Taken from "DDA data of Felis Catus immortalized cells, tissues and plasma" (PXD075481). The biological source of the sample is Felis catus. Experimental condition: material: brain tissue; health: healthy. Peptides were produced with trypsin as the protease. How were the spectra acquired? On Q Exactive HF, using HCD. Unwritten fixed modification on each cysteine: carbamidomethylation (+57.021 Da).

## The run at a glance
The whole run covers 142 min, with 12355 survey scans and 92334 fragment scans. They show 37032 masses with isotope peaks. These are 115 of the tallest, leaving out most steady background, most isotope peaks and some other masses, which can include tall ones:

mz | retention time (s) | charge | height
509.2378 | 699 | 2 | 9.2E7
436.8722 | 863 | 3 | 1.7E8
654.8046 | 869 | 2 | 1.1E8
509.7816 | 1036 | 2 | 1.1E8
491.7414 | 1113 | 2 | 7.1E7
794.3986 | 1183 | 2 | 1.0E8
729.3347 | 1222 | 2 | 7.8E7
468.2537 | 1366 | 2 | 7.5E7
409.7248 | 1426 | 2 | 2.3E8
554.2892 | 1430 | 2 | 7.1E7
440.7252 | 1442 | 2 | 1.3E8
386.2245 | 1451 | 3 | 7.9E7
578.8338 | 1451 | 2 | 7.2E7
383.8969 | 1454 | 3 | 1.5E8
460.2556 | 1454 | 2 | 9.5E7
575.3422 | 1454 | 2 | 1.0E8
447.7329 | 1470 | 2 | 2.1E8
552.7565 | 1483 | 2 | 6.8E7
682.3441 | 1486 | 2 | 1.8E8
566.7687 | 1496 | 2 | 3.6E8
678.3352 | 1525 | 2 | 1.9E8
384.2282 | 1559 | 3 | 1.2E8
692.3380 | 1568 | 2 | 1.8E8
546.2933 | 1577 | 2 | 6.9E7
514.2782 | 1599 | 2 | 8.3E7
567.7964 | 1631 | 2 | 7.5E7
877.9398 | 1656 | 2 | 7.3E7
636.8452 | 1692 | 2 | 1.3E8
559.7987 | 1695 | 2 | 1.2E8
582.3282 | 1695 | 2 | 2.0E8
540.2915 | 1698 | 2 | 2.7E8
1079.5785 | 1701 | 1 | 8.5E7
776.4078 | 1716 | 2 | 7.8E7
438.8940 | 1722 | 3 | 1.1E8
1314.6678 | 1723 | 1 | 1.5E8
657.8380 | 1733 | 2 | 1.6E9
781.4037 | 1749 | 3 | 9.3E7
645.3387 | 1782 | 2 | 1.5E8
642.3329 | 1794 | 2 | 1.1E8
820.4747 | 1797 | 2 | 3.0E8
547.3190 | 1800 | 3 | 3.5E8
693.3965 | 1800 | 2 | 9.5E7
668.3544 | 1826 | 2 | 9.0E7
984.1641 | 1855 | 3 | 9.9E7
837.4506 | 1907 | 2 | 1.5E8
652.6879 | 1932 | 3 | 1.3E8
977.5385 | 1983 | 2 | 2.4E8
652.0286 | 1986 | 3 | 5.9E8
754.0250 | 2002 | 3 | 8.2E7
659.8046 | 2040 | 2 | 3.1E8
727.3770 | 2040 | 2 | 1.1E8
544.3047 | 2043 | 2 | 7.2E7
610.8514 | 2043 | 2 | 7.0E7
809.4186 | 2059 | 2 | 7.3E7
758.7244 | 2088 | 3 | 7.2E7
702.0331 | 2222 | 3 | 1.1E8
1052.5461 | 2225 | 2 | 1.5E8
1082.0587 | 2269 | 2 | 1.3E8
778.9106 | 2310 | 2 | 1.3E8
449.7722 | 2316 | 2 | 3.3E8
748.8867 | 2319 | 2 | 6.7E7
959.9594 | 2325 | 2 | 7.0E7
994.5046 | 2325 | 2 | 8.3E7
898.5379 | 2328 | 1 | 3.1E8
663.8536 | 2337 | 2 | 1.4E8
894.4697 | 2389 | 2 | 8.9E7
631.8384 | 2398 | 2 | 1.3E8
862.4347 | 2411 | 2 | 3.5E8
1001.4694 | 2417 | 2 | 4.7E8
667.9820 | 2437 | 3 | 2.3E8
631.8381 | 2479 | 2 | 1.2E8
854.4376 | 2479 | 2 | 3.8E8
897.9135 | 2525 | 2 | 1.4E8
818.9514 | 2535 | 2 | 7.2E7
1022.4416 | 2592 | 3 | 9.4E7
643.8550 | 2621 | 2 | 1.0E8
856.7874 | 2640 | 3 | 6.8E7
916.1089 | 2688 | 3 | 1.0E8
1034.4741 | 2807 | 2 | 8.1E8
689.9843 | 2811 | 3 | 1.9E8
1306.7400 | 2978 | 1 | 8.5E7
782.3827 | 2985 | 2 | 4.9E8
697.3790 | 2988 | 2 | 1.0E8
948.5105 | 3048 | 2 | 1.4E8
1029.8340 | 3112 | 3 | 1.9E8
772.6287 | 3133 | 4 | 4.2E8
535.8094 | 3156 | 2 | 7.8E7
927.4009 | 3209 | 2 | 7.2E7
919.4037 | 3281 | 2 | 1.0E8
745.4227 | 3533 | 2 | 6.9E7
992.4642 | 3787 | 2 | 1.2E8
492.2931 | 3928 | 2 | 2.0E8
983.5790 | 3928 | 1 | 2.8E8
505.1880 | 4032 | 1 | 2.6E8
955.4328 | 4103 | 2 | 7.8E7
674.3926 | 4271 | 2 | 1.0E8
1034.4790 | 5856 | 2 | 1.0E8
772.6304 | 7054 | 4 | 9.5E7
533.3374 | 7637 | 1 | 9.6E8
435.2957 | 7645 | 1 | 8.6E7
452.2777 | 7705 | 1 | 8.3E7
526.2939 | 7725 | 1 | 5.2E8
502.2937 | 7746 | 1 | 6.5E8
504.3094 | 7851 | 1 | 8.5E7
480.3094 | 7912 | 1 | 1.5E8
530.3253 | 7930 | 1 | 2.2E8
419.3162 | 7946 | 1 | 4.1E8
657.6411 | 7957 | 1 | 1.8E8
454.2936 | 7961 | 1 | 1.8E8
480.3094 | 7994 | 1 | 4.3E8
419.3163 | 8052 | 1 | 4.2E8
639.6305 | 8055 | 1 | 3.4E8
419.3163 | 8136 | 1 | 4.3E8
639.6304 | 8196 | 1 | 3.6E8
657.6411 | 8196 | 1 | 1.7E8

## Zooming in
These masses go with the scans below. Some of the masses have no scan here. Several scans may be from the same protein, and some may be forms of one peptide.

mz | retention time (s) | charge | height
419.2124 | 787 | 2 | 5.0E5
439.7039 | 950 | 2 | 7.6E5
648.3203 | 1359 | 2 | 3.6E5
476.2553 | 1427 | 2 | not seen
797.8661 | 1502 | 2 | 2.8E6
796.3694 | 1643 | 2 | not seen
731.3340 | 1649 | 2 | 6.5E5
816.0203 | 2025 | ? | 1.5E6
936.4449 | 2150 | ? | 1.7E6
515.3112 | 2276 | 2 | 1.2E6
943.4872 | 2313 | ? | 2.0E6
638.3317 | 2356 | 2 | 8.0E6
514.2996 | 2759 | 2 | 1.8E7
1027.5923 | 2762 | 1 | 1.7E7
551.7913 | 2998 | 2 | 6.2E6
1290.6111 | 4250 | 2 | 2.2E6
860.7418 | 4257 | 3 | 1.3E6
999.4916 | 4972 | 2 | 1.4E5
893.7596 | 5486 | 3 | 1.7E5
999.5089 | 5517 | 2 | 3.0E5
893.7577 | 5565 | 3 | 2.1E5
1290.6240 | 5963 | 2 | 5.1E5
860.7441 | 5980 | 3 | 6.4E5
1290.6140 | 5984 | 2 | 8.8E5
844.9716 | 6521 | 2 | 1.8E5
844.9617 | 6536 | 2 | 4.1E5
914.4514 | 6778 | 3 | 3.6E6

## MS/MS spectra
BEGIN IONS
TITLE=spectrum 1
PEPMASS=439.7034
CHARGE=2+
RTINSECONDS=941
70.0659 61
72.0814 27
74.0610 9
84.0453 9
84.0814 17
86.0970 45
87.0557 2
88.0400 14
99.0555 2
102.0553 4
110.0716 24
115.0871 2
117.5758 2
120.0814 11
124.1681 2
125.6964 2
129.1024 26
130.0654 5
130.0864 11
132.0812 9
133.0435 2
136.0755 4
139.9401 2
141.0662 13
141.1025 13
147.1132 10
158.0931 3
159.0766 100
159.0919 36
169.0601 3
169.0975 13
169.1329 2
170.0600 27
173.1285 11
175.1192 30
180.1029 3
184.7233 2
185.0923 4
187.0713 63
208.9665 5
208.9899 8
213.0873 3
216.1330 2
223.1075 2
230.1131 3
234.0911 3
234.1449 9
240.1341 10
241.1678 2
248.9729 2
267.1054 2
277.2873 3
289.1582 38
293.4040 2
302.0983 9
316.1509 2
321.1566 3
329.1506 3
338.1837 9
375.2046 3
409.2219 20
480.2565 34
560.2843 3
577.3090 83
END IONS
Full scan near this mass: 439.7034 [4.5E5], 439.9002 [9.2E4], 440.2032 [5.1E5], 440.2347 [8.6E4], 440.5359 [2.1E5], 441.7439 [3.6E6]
Possible sequences:
- DADPAAYR - very high, 99%
From: Peptidase S1 domain-containing protein (A0ABI7WDS7)
Explained peaks: 175.1192 is y1, 338.1837 is y2, 409.2219 is y3, 480.2565 is y4, 577.3090 is y5, 289.1582 is y5²⁺, 187.0713 is b2, 302.0983 is b3, 158.0931 is y1-NH3, 321.1566 is y2-NH3, 560.2843 is y5-NH3, 169.0601 is b2-H2O, 88.0400 is a1, 159.0766 is a2, 141.1025 is internal PA-CO, 169.0975 is internal PA, 185.0923 is internal DP-CO, 213.0873 is internal DP, 240.1341 is internal PAA, 70.0659 is immonium P, 136.0755 is immonium Y

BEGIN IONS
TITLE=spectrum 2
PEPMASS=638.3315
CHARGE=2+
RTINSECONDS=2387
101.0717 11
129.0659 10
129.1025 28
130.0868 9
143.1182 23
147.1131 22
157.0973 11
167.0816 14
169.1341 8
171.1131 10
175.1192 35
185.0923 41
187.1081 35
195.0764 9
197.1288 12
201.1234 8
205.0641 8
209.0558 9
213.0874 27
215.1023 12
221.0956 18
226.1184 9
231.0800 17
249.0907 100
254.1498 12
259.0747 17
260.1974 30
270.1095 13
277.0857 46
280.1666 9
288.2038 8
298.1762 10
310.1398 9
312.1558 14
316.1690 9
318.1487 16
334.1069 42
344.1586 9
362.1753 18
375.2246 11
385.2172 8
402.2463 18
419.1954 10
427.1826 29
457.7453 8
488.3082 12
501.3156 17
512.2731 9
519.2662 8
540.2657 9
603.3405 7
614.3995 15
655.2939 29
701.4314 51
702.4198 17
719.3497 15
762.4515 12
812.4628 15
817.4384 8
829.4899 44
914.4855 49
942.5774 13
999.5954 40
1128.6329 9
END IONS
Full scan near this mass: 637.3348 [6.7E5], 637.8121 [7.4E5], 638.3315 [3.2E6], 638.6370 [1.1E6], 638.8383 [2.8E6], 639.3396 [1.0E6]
Possible sequences:
- M[+15.9949]EGLQSLVNLR - very high, 99%
From: Protein phosphatase 1 regulatory subunit 7 (PPP1R7, A0ABI7XGP7)
Explained peaks: 175.1192 is y1, 288.2038 is y2, 402.2463 is y3, 501.3156 is y4, 614.3995 is y5, 701.4314 is y6, 829.4899 is y7, 942.5774 is y8, 999.5954 is y9, 1128.6329 is y10, 277.0857 is b2, 334.1069 is b3, 385.2172 is y3-NH3, 812.4628 is y7-NH3, 213.0874 is b2-CH4SO, 259.0747 is b2-H2O, 270.1095 is b3-CH4SO, 249.0907 is a2, 101.0717 is immonium Q

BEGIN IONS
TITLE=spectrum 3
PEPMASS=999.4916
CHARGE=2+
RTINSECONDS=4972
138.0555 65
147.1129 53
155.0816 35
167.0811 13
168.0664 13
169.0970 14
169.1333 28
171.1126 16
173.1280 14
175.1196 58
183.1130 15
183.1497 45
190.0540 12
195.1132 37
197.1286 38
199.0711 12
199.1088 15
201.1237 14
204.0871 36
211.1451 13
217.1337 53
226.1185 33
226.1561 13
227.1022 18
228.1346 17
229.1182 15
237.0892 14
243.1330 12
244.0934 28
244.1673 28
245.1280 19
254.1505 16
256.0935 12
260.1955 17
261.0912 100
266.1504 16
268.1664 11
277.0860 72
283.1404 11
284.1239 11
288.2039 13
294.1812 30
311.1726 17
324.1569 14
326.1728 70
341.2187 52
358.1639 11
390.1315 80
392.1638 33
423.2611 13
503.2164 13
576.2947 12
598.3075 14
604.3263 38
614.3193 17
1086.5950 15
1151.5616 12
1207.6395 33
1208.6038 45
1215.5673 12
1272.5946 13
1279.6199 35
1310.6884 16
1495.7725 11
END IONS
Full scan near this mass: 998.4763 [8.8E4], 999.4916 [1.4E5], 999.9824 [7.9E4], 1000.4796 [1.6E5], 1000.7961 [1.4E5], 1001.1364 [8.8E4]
Possible sequences:
- [+42.0106]-AM[+15.9949]ELSDANLQTLTEYLK - high, 90%
From: Exportin-2 (CSE1L, A0ABI7ZRW1)
Explained peaks: 147.1129 is y1, 260.1955 is y2, 423.2611 is y3, 1495.7725 is y13, 261.0912 is b2, 390.1315 is b3, 503.2164 is b4

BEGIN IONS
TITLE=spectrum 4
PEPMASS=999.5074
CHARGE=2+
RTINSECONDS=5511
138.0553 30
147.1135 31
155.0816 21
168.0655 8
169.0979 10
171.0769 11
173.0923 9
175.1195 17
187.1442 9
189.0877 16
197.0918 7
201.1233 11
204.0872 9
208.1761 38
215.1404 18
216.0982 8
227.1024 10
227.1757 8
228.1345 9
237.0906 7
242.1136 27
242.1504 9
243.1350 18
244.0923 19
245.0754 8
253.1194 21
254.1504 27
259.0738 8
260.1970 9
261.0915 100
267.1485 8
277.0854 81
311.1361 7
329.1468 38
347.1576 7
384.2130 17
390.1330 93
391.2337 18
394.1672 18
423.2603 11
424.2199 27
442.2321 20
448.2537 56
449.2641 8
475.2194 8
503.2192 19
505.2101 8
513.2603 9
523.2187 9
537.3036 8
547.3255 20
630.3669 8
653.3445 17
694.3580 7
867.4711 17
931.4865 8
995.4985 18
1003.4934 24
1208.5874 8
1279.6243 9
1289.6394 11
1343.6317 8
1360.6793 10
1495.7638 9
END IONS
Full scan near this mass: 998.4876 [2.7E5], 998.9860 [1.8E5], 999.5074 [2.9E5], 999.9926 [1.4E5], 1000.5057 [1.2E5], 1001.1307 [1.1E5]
The same precursor as scan 3, but 9 min later. Shared peaks include that scan's b2, b3, b4, y1, y2, y3 and y13.
Possible sequences:
- [+42.0106]-AM[+15.9949]ELSDANLQTLTEYLK - high, 90%
From: Exportin-2 (CSE1L, A0ABI7ZRW1)
Explained peaks: 147.1135 is y1, 260.1970 is y2, 423.2603 is y3, 653.3445 is y5, 867.4711 is y7, 1495.7638 is y13, 261.0915 is b2, 390.1330 is b3, 503.2192 is b4, 197.0918 is b2-CH4SO, 475.2194 is a4
Probable second peptide in the scan: STASLLATQESDVM[+15.9949]VGPFK [z=2] - 189.0877 is b2, 347.1576 is b4, 391.2337 is y3, 448.2537 is y4, 547.3255 is y5, 694.3580 is y6

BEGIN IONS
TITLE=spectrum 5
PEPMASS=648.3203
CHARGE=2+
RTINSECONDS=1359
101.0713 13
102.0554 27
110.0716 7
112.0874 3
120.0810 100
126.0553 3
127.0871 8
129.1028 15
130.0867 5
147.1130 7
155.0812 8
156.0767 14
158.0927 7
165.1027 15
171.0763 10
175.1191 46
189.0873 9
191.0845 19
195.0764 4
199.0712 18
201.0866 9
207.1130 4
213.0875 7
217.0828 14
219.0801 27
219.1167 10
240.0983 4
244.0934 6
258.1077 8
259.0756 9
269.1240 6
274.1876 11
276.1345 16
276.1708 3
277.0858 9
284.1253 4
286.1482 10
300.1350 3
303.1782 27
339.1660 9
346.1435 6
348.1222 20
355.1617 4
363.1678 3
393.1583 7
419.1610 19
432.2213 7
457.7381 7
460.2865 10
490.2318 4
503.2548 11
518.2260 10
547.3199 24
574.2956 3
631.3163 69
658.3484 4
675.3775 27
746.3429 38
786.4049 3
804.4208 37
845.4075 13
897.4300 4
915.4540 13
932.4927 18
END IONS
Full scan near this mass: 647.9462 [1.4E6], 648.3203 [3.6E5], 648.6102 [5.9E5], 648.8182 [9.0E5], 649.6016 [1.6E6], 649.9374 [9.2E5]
Possible sequences:
- ESFQEQSSVVR - very high, 99%
From: Peptidase S1 domain-containing protein (KLK6, A0ABI8AJM0)
Explained peaks: 175.1191 is y1, 274.1876 is y2, 460.2865 is y4, 547.3199 is y5, 675.3775 is y6, 804.4208 is y7, 217.0828 is b2, 158.0927 is y1-NH3, 658.3484 is y6-NH3, 786.4049 is y7-H2O, 915.4540 is y8-NH3, 457.7381 is y8-H2O²⁺, 199.0712 is b2-H2O, 346.1435 is b3-H2O, 102.0554 is a1, 189.0873 is a2, 240.0983 is internal QE-H2O, 258.1077 is internal QE, 276.1345 is internal FQ, 363.1678 is internal SFQ, 101.0713 is immonium Q, 112.0874 is immonium R-NH3, 120.0810 is immonium F

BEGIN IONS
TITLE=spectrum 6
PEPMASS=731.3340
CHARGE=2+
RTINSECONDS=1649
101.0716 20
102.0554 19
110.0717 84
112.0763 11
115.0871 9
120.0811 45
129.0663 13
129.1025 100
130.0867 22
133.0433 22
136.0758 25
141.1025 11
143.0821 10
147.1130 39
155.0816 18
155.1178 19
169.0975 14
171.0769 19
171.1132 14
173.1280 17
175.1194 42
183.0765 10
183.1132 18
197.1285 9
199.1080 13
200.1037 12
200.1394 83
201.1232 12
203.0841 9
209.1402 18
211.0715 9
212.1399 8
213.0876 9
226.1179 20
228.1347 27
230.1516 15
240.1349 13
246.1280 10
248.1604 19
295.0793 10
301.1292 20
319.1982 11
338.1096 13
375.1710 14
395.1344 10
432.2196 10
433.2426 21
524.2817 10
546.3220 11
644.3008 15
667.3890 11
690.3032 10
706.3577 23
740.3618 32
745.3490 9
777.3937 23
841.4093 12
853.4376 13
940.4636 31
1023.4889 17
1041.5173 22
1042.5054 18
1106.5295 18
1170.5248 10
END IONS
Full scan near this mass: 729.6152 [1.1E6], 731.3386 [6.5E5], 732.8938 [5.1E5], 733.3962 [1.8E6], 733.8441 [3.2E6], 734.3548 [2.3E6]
Possible sequences:
- NIM[+15.9949]M[+15.9949]YACINATK - very high, 99%
From: RAVE complex protein Rav1 C-terminal domain-containing protein (DMXL2, A0ABI7ZRS9)
Explained peaks: 147.1130 is y1, 248.1604 is y2, 319.1982 is y3, 433.2426 is y4, 546.3220 is y5, 706.3577 is y6, 777.3937 is y7, 940.4636 is y8, 228.1347 is b2, 375.1710 is b3, 129.1025 is y1-H2O, 130.0867 is y1-NH3, 230.1516 is y2-H2O, 1023.4889 is y9-CH4SO, 1170.5248 is y10-CH4SO, 200.1394 is a2, 133.0433 is immonium C(cam), 136.0758 is immonium Y

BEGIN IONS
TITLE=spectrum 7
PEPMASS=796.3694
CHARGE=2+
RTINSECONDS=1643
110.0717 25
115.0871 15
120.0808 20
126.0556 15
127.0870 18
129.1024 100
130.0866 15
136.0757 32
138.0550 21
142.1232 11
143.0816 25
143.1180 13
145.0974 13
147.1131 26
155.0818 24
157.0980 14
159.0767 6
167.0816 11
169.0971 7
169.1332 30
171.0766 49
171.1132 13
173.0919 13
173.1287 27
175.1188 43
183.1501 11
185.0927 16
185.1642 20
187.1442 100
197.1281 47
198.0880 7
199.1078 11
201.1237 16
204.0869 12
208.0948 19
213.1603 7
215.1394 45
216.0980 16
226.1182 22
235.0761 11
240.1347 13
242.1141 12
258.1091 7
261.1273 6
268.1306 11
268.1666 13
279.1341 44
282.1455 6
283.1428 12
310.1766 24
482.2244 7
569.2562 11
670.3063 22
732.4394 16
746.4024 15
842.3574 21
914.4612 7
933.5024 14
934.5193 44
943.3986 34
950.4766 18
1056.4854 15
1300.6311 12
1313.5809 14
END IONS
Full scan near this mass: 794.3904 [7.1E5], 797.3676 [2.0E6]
Possible sequences:
- TLSSM[+15.9949]ITGDTSGDYK - very high, 99%
From: Annexin (LOC101087010, A0ABI7WPZ0)
Explained peaks: 147.1131 is y1, 310.1766 is y2, 482.2244 is y4, 569.2562 is y5, 670.3063 is y6, 842.3574 is y8, 943.3986 is y9, 1056.4854 is y10, 215.1394 is b2, 129.1024 is y1-H2O, 130.0866 is y1-NH3, 1313.5809 is y13-CH4SO, 197.1281 is b2-H2O, 187.1442 is a2, 136.0757 is immonium Y

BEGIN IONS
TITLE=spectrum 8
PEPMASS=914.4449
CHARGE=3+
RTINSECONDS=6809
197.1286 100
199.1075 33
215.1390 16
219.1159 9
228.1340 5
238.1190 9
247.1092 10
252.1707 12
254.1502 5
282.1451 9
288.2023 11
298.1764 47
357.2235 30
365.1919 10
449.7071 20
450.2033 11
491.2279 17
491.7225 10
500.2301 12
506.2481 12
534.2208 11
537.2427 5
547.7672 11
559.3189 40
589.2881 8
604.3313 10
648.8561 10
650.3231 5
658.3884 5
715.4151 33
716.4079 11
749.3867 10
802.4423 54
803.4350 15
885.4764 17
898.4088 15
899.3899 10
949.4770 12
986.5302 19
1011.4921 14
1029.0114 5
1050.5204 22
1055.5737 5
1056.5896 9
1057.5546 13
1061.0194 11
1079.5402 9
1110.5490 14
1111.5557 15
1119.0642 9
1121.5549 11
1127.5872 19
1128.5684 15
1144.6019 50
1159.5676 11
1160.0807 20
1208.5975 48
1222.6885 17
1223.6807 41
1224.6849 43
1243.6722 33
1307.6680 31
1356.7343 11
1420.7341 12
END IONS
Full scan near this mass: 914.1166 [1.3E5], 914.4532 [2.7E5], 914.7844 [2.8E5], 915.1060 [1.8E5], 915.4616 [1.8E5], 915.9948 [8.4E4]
Possible sequences: no peptide assigned

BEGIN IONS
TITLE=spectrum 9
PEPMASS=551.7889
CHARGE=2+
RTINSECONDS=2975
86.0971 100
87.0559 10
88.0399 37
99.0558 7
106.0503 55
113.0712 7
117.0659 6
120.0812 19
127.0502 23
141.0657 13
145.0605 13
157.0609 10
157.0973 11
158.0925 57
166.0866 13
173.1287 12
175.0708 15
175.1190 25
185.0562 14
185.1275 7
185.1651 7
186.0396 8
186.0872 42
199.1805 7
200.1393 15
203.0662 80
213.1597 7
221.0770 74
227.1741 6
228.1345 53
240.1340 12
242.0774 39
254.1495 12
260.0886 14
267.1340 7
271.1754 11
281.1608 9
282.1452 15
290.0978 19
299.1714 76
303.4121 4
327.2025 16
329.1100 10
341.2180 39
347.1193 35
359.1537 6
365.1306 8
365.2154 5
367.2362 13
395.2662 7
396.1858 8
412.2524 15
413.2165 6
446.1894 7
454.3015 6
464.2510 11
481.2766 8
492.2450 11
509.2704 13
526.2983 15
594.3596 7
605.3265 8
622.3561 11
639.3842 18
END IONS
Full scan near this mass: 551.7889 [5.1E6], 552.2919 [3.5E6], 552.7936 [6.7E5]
Possible sequences:
- NALLNLVGSDS - very high, 99%
From: Annexin (LOC101087010, A0ABI7WPZ0)
Explained peaks: 106.0503 is y1, 221.0770 is y2, 365.1306 is y4, 186.0872 is b2, 299.1714 is b3, 412.2524 is b4, 526.2983 is b5, 639.3842 is b6, 88.0399 is y1-H2O, 203.0662 is y2-H2O, 290.0978 is y3-H2O, 347.1193 is y4-H2O, 446.1894 is y5-H2O, 281.1608 is b3-H2O, 282.1452 is b3-NH3, 509.2704 is b5-NH3, 622.3561 is b6-NH3, 87.0559 is a1, 158.0925 is a2, 271.1754 is a3, 117.0659 is internal GS-CO, 127.0502 is internal GS-H2O, 145.0605 is internal GS, 157.0973 is internal VG, 185.1275 is internal AL, 185.1651 is internal LV-CO, 199.1805 is internal LL-CO, 200.1393 is internal LN-CO, 213.1597 is internal LV, 227.1741 is internal LL, 228.1345 is internal LN, 242.0774 is internal GSD-H2O, 260.0886 is internal GSD, 327.2025 is internal NLV, 341.2180 is internal LLN, 359.1537 is internal VGSD, 454.3015 is internal LLNL, 86.0971 is immonium L/I

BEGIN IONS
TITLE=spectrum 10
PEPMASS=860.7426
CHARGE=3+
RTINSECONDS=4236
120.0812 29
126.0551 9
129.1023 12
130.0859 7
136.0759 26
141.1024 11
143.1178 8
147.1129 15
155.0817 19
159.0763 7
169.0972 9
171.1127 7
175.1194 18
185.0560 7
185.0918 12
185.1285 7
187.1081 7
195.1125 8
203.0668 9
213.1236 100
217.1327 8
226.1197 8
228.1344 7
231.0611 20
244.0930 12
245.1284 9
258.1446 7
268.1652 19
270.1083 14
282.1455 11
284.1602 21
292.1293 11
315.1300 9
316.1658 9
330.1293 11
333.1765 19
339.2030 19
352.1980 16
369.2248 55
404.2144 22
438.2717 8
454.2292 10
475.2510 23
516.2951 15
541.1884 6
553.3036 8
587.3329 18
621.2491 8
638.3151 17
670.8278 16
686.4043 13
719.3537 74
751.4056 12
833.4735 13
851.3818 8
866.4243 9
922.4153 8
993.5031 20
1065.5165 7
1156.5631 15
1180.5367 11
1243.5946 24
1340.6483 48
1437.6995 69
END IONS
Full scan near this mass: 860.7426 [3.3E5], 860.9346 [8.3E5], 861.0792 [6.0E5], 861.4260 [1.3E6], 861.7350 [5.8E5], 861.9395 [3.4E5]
Possible sequences:
- DDVSGFVDPGLAVQDAQDLYAAGEK - very high, 99%
From: Annexin (LOC101087010, A0ABI7WPZ0)
Explained peaks: 147.1129 is y1, 333.1765 is y3, 404.2144 is y4, 475.2510 is y5, 638.3151 is y6, 866.4243 is y8, 1065.5165 is y10, 1180.5367 is y11, 231.0611 is b2, 330.1293 is b3, 621.2491 is b6, 129.1023 is y1-H2O, 130.0859 is y1-NH3, 258.1446 is y2-H2O, 203.0668 is a2, 268.1652 is internal PGL, 270.1083 is internal DPG, 292.1293 is internal SGF, 315.1300 is internal QDA, 339.2030 is internal PGLA, 438.2717 is internal PGLAV, 120.0812 is immonium F, 136.0759 is immonium Y

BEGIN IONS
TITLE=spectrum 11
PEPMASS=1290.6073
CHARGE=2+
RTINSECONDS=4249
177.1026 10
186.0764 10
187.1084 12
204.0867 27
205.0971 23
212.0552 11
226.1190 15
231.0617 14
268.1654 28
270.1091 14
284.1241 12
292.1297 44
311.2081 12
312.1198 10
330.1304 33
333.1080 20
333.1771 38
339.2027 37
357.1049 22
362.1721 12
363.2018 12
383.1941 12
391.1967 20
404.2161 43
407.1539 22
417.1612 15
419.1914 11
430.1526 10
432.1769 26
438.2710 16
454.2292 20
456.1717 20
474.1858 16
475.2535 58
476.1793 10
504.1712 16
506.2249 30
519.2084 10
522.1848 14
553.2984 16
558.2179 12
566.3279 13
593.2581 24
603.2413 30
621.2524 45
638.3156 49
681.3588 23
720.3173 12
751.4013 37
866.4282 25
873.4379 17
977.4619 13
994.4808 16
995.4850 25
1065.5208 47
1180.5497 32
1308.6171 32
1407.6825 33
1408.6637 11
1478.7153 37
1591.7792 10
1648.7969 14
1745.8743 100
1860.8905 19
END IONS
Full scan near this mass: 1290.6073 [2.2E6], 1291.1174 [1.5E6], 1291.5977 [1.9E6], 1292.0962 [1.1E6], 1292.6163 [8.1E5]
Same neutral mass as scan 10, in a different charge state and at about the same time. Shared peaks include that scan's b6, y3, y4, y5, y6, y8, y10 and y11.
Possible sequences:
- DDVSGFVDPGLAVQDAQDLYAAGEK - very high, 99%
From: Annexin (LOC101087010, A0ABI7WPZ0)
Explained peaks: 333.1771 is y3, 404.2161 is y4, 475.2535 is y5, 638.3156 is y6, 751.4013 is y7, 866.4282 is y8, 994.4808 is y9, 1065.5208 is y10, 1180.5497 is y11, 1308.6171 is y12, 1407.6825 is y13, 1478.7153 is y14, 1591.7792 is y15, 1648.7969 is y16, 1745.8743 is y17, 873.4379 is y17²⁺, 1860.8905 is y18, 231.0617 is b2, 330.1304 is b3, 417.1612 is b4, 474.1858 is b5, 621.2524 is b6, 720.3173 is b7, 977.4619 is y9-NH3, 312.1198 is b3-H2O, 456.1717 is b5-H2O, 603.2413 is b6-H2O, 593.2581 is a6, 177.1026 is internal GF-CO, 187.1084 is internal VS, 205.0971 is internal GF, 268.1654 is internal PGL, 270.1091 is internal DPG, 292.1297 is internal SGF, 339.2027 is internal PGLA, 362.1721 is internal FVD, 383.1941 is internal DPGL, 391.1967 is internal VSGF, 419.1914 is internal GFVD, 438.2710 is internal PGLAV, 566.3279 is internal PGLAVQ

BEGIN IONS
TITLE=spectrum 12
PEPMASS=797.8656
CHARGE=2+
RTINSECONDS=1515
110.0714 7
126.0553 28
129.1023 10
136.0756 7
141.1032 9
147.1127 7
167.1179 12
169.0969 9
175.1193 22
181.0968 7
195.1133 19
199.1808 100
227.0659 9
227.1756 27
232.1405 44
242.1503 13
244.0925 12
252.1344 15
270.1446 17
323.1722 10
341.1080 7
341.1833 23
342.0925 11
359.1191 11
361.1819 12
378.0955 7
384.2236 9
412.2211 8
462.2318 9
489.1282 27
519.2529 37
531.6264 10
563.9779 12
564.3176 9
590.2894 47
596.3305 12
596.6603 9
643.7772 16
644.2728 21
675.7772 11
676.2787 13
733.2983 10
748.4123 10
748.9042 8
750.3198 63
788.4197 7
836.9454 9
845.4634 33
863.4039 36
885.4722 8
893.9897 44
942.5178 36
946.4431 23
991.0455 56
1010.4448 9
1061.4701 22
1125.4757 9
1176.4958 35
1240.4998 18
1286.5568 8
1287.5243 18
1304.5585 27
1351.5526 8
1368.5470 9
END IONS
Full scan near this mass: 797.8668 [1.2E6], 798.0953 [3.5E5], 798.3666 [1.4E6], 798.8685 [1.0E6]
Possible sequences:
- IIQDDM[+15.9949]LCAGTEGR - very high, 99%
From: Peptidase S1 domain-containing protein (A0ABI7WDS7)
Explained peaks: 175.1193 is y1, 232.1405 is y2, 361.1819 is y3, 462.2318 is y4, 519.2529 is y5, 590.2894 is y6, 750.3198 is y7, 863.4039 is y8, 1010.4448 is y9, 1125.4757 is y10, 1240.4998 is y11, 1368.5470 is y12, 227.1756 is b2, 733.2983 is y7-NH3, 946.4431 is y9-CH4SO, 1061.4701 is y10-CH4SO, 1176.4958 is y11-CH4SO, 1304.5585 is y12-CH4SO, 675.7772 is y12-H2O²⁺, 199.1808 is a2, 359.1191 is internal QDD, 378.0955 is internal DDM[+15.9949], 676.2787 is y12-H2O²⁺ isotope

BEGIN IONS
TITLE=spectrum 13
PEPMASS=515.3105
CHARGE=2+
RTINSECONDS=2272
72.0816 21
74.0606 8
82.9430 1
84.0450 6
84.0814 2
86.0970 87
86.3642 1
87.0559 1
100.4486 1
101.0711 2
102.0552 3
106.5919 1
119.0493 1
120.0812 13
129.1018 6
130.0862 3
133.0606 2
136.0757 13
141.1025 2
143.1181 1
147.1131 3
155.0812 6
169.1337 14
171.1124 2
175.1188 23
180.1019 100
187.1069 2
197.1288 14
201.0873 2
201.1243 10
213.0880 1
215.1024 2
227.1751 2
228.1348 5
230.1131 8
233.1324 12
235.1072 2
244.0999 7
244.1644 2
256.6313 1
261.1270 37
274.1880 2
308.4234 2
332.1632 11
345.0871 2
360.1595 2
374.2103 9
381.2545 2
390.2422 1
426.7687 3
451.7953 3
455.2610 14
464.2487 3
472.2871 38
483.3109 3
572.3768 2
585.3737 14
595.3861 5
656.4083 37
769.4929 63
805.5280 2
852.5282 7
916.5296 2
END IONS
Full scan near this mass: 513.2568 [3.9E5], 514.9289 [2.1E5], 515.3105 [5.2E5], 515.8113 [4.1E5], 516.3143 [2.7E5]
Possible sequences:
- IM[+15.9949]LALPTVR - very high, 99%
From: Protein phosphatase 1 regulatory subunit 7 (PPP1R7, A0ABI7XGP7)
Explained peaks: 175.1188 is y1, 274.1880 is y2, 472.2871 is y4, 585.3737 is y5, 656.4083 is y6, 769.4929 is y7, 916.5296 is y8, 261.1270 is b2, 374.2103 is b3, 455.2610 is y4-NH3, 228.1348 is y4-NH3²⁺, 852.5282 is y8-CH4SO, 197.1288 is b2-CH4SO, 233.1324 is a2, 483.3109 is parent-CH4SO²⁺, 201.1243 is internal TV, 332.1632 is internal M[+15.9949]LA, 72.0816 is immonium V, 74.0606 is immonium T, 86.0970 is immonium L/I

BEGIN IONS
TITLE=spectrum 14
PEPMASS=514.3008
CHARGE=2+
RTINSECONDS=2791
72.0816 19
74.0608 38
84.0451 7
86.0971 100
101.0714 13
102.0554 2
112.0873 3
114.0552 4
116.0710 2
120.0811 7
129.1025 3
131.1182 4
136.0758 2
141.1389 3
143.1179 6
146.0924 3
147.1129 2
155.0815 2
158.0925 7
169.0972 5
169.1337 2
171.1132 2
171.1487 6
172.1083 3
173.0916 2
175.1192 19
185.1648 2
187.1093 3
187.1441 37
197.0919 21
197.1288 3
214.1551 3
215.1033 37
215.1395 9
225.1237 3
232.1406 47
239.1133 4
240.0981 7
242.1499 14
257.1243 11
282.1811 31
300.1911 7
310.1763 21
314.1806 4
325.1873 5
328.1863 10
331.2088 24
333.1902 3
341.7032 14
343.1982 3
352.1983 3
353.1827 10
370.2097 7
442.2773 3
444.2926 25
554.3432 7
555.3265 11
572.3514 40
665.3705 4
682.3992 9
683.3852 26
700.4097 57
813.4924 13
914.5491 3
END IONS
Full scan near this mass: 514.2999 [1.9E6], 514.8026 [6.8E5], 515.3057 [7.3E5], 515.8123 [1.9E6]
Possible sequences:
- [+42.0106]-ATLQQLVGR - very high, 99%
From: Fatty acid binding protein 5 (A0ABI7W789)
Explained peaks: 175.1192 is y1, 232.1406 is y2, 331.2088 is y3, 444.2926 is y4, 572.3514 is y5, 700.4097 is y6, 813.4924 is y7, 914.5491 is y8, 114.0552 is b1, 215.1033 is b2, 328.1863 is b3, 158.0925 is y1-NH3, 314.1806 is y3-NH3, 555.3265 is y5-NH3, 683.3852 is y6-NH3, 197.0919 is b2-H2O, 310.1763 is b3-H2O, 187.1093 is a2, 300.1911 is a3, 187.1441 is internal TL-CO, 197.1288 is internal TL-H2O, 214.1551 is internal LQ-CO, 215.1395 is internal TL, 242.1499 is internal LQ, 257.1243 is internal QQ, 325.1873 is internal TLQ-H2O, 343.1982 is internal TLQ, 370.2097 is internal LQQ, 72.0816 is immonium V, 74.0608 is immonium T, 84.0451 is immonium Q-NH3, 86.0971 is immonium L/I, 101.0714 is immonium Q, 112.0873 is immonium R-NH3

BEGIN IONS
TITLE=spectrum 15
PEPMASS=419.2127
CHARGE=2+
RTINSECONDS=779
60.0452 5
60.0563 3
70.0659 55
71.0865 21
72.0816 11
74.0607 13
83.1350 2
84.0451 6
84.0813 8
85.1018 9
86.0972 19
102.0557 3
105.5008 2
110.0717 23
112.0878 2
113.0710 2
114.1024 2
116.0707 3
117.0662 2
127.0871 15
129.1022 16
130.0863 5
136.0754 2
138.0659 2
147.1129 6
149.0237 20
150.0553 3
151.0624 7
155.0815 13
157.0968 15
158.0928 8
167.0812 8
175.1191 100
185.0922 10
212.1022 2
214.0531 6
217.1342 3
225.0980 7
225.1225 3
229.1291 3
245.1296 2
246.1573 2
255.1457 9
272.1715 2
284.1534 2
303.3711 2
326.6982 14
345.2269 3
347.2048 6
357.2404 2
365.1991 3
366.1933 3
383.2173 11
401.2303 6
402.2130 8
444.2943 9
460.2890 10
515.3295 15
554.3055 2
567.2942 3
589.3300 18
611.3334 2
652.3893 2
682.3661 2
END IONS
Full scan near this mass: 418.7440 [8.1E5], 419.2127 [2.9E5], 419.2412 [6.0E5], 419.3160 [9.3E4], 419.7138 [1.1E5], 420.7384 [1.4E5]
Possible sequences:
- TM[+15.9949]ELTAR - very high, 99%
From: Aquaporin-5 (AQP5, A0ABI8A906)
Explained peaks: 175.1191 is y1, 246.1573 is y2, 347.2048 is y3, 460.2890 is y4, 589.3300 is y5, 158.0928 is y1-NH3, 229.1291 is y2-NH3, 185.0922 is b2-CH4SO, 74.0607 is a1, 84.0451 is immonium E-H2O, 86.0972 is immonium L/I, 102.0557 is immonium E, 112.0878 is immonium R-NH3

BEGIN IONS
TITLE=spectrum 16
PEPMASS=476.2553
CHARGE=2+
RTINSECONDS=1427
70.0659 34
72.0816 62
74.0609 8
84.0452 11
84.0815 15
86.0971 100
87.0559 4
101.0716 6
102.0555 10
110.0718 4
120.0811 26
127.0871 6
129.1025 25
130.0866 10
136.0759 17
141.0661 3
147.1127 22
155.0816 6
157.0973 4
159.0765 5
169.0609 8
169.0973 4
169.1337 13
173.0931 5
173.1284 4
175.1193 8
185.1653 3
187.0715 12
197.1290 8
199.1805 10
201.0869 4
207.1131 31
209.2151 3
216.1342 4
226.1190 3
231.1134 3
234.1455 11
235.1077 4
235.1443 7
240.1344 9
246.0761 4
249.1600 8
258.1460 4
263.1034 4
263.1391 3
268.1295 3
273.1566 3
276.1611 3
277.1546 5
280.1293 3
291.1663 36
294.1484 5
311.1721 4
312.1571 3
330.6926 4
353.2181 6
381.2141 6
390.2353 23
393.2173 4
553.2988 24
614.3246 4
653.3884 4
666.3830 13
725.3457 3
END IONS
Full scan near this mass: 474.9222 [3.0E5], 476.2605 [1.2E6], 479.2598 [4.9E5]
Possible sequences:
- SFGPAVVM[+15.9949]K - low, 60%
From: Aquaporin-5 (AQP5, A0ABI8A906), if the peptide is right
Explained peaks: 147.1127 is y1, 294.1484 is y2, 393.2173 is y3, 330.6926 is y6²⁺, 235.1077 is b2, 129.1025 is y1-H2O, 130.0866 is y1-NH3, 207.1131 is a2, 226.1190 is internal GPA, 70.0659 is immonium P, 72.0816 is immonium V, 84.0815 is immonium K-NH3, 120.0811 is immonium F
Probable second peptide in the scan: EGVLYVGSK [z=2] - 187.0715 is b2, 234.1455 is y2, 291.1663 is y3, 390.2353 is y4, 553.2988 is y5, 666.3830 is y6

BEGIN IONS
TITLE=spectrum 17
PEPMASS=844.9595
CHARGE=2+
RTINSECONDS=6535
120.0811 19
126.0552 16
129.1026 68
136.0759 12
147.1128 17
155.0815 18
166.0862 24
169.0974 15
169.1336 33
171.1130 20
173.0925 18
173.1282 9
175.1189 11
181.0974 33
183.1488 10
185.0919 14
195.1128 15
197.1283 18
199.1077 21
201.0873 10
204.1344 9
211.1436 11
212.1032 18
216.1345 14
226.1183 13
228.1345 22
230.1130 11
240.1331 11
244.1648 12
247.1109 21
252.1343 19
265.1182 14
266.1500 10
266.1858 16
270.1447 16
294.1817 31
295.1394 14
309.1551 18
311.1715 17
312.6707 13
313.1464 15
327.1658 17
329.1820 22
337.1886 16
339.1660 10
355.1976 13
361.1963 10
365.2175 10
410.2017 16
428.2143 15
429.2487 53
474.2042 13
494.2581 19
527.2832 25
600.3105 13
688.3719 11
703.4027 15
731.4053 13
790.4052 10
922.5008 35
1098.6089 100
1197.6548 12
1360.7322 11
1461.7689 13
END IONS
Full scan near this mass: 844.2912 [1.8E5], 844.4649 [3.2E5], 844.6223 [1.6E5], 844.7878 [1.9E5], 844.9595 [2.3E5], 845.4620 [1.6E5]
Possible sequences:
- VQTYVPWITQQIGR - high, 90%
From: Peptidase S1 domain-containing protein (A0ABI7WDS7)
Explained peaks: 175.1189 is y1, 1098.6089 is y9, 1197.6548 is y10, 1360.7322 is y11, 1461.7689 is y12, 731.4053 is y12²⁺, 228.1345 is b2, 329.1820 is b3, 688.3719 is b6, 311.1715 is b3-H2O, 136.0759 is immonium Y

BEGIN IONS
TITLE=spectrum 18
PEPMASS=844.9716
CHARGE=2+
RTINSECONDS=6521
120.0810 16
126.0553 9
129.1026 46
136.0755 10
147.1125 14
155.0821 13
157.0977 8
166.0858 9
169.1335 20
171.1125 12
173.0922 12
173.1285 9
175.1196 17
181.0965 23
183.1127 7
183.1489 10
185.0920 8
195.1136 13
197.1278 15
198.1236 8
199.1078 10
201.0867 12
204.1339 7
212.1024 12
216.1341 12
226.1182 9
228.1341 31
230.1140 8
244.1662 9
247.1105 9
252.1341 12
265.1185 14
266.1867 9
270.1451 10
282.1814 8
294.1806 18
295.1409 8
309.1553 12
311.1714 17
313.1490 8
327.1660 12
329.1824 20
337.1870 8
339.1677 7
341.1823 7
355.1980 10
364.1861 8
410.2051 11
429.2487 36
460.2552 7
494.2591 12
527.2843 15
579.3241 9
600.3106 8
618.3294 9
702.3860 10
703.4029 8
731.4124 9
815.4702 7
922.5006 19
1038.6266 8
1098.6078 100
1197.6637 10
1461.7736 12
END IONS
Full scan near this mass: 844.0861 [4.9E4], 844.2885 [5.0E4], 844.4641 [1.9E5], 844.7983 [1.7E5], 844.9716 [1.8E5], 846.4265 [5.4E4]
The same precursor as scan 17 and at about the same time. Recurring here: that scan's b2, b3, y1, y9, y10 and y12.
Possible sequences:
- VQTYVPWITQQIGR - very high, 99%
From: Peptidase S1 domain-containing protein (A0ABI7WDS7)
Explained peaks: 175.1196 is y1, 702.3860 is y6, 815.4702 is y7, 1098.6078 is y9, 1197.6637 is y10, 1461.7736 is y12, 228.1341 is b2, 329.1824 is b3, 311.1714 is b3-H2O, 364.1861 is internal TYV, 136.0755 is immonium Y

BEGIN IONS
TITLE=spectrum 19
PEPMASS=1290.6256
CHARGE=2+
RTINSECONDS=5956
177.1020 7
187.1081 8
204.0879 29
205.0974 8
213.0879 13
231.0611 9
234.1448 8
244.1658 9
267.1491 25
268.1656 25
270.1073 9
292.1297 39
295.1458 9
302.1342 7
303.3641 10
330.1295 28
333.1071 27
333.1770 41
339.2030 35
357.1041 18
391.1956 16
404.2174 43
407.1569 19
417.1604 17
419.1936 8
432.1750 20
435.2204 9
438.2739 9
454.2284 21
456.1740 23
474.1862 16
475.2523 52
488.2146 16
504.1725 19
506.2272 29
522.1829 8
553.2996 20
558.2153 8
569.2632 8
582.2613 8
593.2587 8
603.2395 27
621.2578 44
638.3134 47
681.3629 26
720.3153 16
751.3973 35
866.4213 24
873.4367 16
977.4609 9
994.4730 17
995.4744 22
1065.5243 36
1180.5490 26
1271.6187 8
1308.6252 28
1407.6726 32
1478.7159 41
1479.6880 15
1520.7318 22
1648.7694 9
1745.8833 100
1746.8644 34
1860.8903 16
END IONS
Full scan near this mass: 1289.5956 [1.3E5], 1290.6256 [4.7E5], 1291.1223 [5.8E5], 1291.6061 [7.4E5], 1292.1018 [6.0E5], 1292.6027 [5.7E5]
Same neutral mass as scan 10, in a different charge state, but 29 min later. The peaks in common include scan 10's b6, y3, y4, y5, y6, y8, y10 and y11.
Possible sequences:
- DDVSGFVDPGLAVQDAQDLYAAGEK - very high, 99%
From: Annexin (LOC101087010, A0ABI7WPZ0)
Explained peaks: 333.1770 is y3, 404.2174 is y4, 475.2523 is y5, 638.3134 is y6, 751.3973 is y7, 866.4213 is y8, 994.4730 is y9, 1065.5243 is y10, 1180.5490 is y11, 1308.6252 is y12, 1407.6726 is y13, 1478.7159 is y14, 1745.8833 is y17, 873.4367 is y17²⁺, 1860.8903 is y18, 231.0611 is b2, 330.1295 is b3, 417.1604 is b4, 474.1862 is b5, 621.2578 is b6, 720.3153 is b7, 977.4609 is y9-NH3, 456.1740 is b5-H2O, 603.2395 is b6-H2O, 302.1342 is a3, 593.2587 is a6, 177.1020 is internal GF-CO, 187.1081 is internal VS, 205.0974 is internal GF, 213.0879 is internal DP, 268.1656 is internal PGL, 270.1073 is internal DPG, 292.1297 is internal SGF, 339.2030 is internal PGLA, 391.1956 is internal VSGF, 419.1936 is internal GFVD, 438.2739 is internal PGLAV

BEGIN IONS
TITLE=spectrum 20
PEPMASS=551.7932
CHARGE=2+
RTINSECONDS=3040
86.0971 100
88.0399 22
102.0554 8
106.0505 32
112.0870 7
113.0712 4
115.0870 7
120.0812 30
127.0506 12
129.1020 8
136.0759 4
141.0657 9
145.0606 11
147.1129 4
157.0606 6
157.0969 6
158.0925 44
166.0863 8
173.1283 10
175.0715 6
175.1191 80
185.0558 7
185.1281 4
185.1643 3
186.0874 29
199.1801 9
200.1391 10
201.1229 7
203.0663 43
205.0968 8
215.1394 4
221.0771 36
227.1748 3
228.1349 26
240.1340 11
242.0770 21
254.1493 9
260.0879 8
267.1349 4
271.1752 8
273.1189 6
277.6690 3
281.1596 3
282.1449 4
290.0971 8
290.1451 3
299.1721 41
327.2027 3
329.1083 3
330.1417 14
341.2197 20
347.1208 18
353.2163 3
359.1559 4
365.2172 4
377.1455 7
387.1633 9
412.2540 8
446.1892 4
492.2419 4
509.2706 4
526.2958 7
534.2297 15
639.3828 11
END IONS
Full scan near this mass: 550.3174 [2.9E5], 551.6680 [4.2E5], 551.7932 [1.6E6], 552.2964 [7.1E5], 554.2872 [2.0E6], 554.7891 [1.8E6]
Same precursor as scan 9. The peaks in common include scan 9's b2, b3, b4, b5, b6, y1 and y2.
Possible sequences:
- NALLNLVGSDS - very high, 99%
From: Annexin (LOC101087010, A0ABI7WPZ0)
Explained peaks: 106.0505 is y1, 221.0771 is y2, 186.0874 is b2, 299.1721 is b3, 412.2540 is b4, 526.2958 is b5, 639.3828 is b6, 88.0399 is y1-H2O, 203.0663 is y2-H2O, 290.0971 is y3-H2O, 347.1208 is y4-H2O, 446.1892 is y5-H2O, 281.1596 is b3-H2O, 282.1449 is b3-NH3, 509.2706 is b5-NH3, 158.0925 is a2, 271.1752 is a3, 127.0506 is internal GS-H2O, 129.1020 is internal VG-CO, 145.0606 is internal GS, 157.0969 is internal VG, 185.1281 is internal AL, 199.1801 is internal LL-CO, 200.1391 is internal LN-CO, 227.1748 is internal LL, 228.1349 is internal LN, 242.0770 is internal GSD-H2O, 260.0879 is internal GSD, 327.2027 is internal NLV, 341.2197 is internal LLN, 359.1559 is internal VGSD, 86.0971 is immonium L/I

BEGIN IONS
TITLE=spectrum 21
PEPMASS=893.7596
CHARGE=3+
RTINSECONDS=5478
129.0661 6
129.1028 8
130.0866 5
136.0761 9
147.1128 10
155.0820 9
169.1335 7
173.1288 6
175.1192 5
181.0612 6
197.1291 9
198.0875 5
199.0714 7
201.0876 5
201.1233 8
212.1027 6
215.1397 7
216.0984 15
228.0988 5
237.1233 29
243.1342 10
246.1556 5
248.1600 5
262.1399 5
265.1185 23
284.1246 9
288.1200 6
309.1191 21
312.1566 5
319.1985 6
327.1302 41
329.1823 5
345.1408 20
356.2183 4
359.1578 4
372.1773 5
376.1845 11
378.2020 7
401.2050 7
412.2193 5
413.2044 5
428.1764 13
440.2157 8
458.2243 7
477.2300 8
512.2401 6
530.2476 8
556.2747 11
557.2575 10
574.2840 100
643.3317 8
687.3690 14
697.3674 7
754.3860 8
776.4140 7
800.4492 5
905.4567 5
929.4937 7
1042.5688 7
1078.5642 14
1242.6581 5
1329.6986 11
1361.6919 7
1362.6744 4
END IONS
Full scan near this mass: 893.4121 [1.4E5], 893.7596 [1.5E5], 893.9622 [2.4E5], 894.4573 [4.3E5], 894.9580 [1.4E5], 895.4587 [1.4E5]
Possible sequences:
- SIELDGTFVGAEVPGEPGGLGPGPAEAR - high, 90%
From: Calx-beta domain-containing protein (SLC8A2, A0ABI8ABU3)
Explained peaks: 175.1192 is y1, 246.1556 is y2, 697.3674 is y7, 754.3860 is y8, 1078.5642 is y12, 1361.6919 is y15, 201.1233 is b2, 312.1566 is b3-H2O, 173.1288 is a2
Probable second peptide in the scan: ESQISAEIELLPTNDK [z=2] - 147.1128 is y1, 262.1399 is y2, 345.1408 is b3, 376.1845 is y3, 458.2243 is b4, 477.2300 is y4, 574.2840 is y5, 687.3690 is y6, 800.4492 is y7, 929.4937 is y8, 1242.6581 is y11, 1329.6986 is y12

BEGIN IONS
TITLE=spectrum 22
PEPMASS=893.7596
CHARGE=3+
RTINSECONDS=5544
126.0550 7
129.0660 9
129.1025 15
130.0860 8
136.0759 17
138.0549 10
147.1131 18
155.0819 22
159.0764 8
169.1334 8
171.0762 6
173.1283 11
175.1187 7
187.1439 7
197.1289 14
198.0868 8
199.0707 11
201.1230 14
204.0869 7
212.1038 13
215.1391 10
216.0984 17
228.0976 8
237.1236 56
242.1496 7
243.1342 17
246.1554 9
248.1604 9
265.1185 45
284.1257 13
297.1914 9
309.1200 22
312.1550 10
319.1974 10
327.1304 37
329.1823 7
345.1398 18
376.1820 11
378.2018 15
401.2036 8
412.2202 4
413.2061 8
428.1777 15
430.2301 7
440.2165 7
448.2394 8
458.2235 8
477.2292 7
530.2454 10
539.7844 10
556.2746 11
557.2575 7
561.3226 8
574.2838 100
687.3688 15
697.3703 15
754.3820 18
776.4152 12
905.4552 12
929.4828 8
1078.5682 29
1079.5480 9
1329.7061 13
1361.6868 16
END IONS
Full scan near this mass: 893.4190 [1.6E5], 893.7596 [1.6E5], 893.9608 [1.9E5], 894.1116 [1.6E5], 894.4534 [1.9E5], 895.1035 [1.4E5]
Same precursor as scan 21. Recurring here: scan 21's b2, y1, y2, y8, y12 and y15.
Possible sequences:
- SIELDGTFVGAEVPGEPGGLGPGPAEAR - high, 90%
From: Calx-beta domain-containing protein (SLC8A2, A0ABI8ABU3)
Explained peaks: 175.1187 is y1, 246.1554 is y2, 754.3820 is y8, 1078.5682 is y12, 539.7844 is y12²⁺, 1361.6868 is y15, 201.1230 is b2, 312.1550 is b3-H2O, 173.1283 is a2

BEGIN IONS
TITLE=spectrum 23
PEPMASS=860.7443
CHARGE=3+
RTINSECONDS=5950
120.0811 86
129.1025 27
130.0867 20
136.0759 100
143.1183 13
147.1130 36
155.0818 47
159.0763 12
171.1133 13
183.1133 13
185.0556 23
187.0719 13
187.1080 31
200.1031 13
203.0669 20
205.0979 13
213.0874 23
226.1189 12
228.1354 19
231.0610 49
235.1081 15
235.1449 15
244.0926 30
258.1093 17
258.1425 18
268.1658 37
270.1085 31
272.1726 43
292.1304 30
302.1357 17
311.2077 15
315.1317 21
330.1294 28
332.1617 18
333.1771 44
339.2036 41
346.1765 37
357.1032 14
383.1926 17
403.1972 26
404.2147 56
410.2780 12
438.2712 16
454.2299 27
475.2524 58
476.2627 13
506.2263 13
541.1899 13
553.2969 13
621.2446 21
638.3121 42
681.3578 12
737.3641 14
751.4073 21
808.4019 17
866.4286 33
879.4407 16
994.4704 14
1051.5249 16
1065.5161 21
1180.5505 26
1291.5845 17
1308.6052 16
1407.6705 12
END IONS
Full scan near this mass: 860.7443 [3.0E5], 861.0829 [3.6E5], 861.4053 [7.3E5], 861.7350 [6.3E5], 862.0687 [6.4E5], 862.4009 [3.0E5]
The same precursor as scan 10, but 29 min later. The peaks in common include scan 10's y1, y3, y4, y5, y6, y8, y10 and y11.
Possible sequences:
- DDVSGFVDPGLAVQDAQDLYAAGEK - very high, 99%
From: Annexin (LOC101087010, A0ABI7WPZ0)
Explained peaks: 147.1130 is y1, 333.1771 is y3, 404.2147 is y4, 475.2524 is y5, 638.3121 is y6, 751.4073 is y7, 866.4286 is y8, 994.4704 is y9, 1065.5161 is y10, 1180.5505 is y11, 1308.6052 is y12, 1407.6705 is y13, 231.0610 is b2, 330.1294 is b3, 621.2446 is b6, 129.1025 is y1-H2O, 130.0867 is y1-NH3, 258.1425 is y2-H2O, 1291.5845 is y12-NH3, 203.0669 is a2, 302.1357 is a3, 143.1183 is internal GL-CO, 155.0818 is internal PG, 159.0763 is internal DA-CO, 171.1133 is internal GL, 187.0719 is internal DA, 187.1080 is internal VS, 200.1031 is internal AQ, 205.0979 is internal GF, 213.0874 is internal DP, 228.1354 is internal VQ, 235.1081 is internal YA, 244.0926 is internal QD, 258.1093 is internal AGE, 268.1658 is internal PGL, 270.1085 is internal DPG, 292.1304 is internal SGF, 315.1317 is internal QDA, 339.2036 is internal PGLA, 383.1926 is internal DPGL, 438.2712 is internal PGLAV, 120.0811 is immonium F, 136.0759 is immonium Y

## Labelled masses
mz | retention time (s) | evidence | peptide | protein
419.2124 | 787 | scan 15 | TM[+15.9949]ELTAR | AQP5
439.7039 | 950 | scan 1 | DADPAAYR | Peptidase S1 domain-containing protein (A0ABI7WDS7)
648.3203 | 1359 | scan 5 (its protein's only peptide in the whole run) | ESFQEQSSVVR | KLK6 (rests on one peptide)
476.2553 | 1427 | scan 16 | SFGPAVVM[+15.9949]K (uncertain) | AQP5, if the peptide is right
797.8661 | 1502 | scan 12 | IIQDDM[+15.9949]LCAGTEGR | Peptidase S1 domain-containing protein (A0ABI7WDS7)
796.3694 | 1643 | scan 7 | TLSSM[+15.9949]ITGDTSGDYK | Annexin (A0ABI7WPZ0)
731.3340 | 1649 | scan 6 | NIM[+15.9949]M[+15.9949]YACINATK | DMXL2
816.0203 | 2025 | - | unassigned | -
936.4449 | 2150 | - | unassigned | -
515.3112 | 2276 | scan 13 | IM[+15.9949]LALPTVR | PPP1R7
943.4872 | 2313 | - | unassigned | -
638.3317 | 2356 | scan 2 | M[+15.9949]EGLQSLVNLR | PPP1R7
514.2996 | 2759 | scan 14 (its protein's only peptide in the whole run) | [+42.0106]-ATLQQLVGR | Fatty acid binding protein 5 (A0ABI7W789) (rests on one peptide)
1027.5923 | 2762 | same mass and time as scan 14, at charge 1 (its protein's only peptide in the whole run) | [+42.0106]-ATLQQLVGR | Fatty acid binding protein 5 (A0ABI7W789) (rests on one peptide)
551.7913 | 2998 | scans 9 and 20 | NALLNLVGSDS | Annexin (A0ABI7WPZ0)
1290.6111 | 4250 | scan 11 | DDVSGFVDPGLAVQDAQDLYAAGEK | Annexin (A0ABI7WPZ0)
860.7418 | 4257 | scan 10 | DDVSGFVDPGLAVQDAQDLYAAGEK | Annexin (A0ABI7WPZ0)
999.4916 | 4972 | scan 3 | [+42.0106]-AM[+15.9949]ELSDANLQTLTEYLK | CSE1L
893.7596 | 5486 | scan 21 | SIELDGTFVGAEVPGEPGGLGPGPAEAR | SLC8A2
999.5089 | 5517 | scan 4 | [+42.0106]-AM[+15.9949]ELSDANLQTLTEYLK | CSE1L
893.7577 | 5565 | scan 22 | SIELDGTFVGAEVPGEPGGLGPGPAEAR | SLC8A2
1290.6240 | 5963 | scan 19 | DDVSGFVDPGLAVQDAQDLYAAGEK | Annexin (A0ABI7WPZ0)
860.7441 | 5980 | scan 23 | DDVSGFVDPGLAVQDAQDLYAAGEK | Annexin (A0ABI7WPZ0)
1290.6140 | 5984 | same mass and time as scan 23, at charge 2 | DDVSGFVDPGLAVQDAQDLYAAGEK | Annexin (A0ABI7WPZ0)
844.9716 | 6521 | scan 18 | VQTYVPWITQQIGR | Peptidase S1 domain-containing protein (A0ABI7WDS7)
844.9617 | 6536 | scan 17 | VQTYVPWITQQIGR | Peptidase S1 domain-containing protein (A0ABI7WDS7)
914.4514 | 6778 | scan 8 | unassigned | -

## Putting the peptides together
- Scans 1, 12, 17 and 18: 3 peptides of Peptidase S1 domain-containing protein (A0ABI7WDS7). These scans cover residues 83-90, 208-221 and 264-277 of its 279 residues.
- Scans 2 and 13: 2 peptides of Protein phosphatase 1 regulatory subunit 7 (PPP1R7, A0ABI7XGP7). These scans cover residues 239-249 and 337-345 of its 354 residues.
- Scans 7, 9, 10, 11, 19, 20 and 23: 3 peptides of Annexin (LOC101087010, A0ABI7WPZ0). These scans cover residues 168-192 and 302-327 of its 327 residues.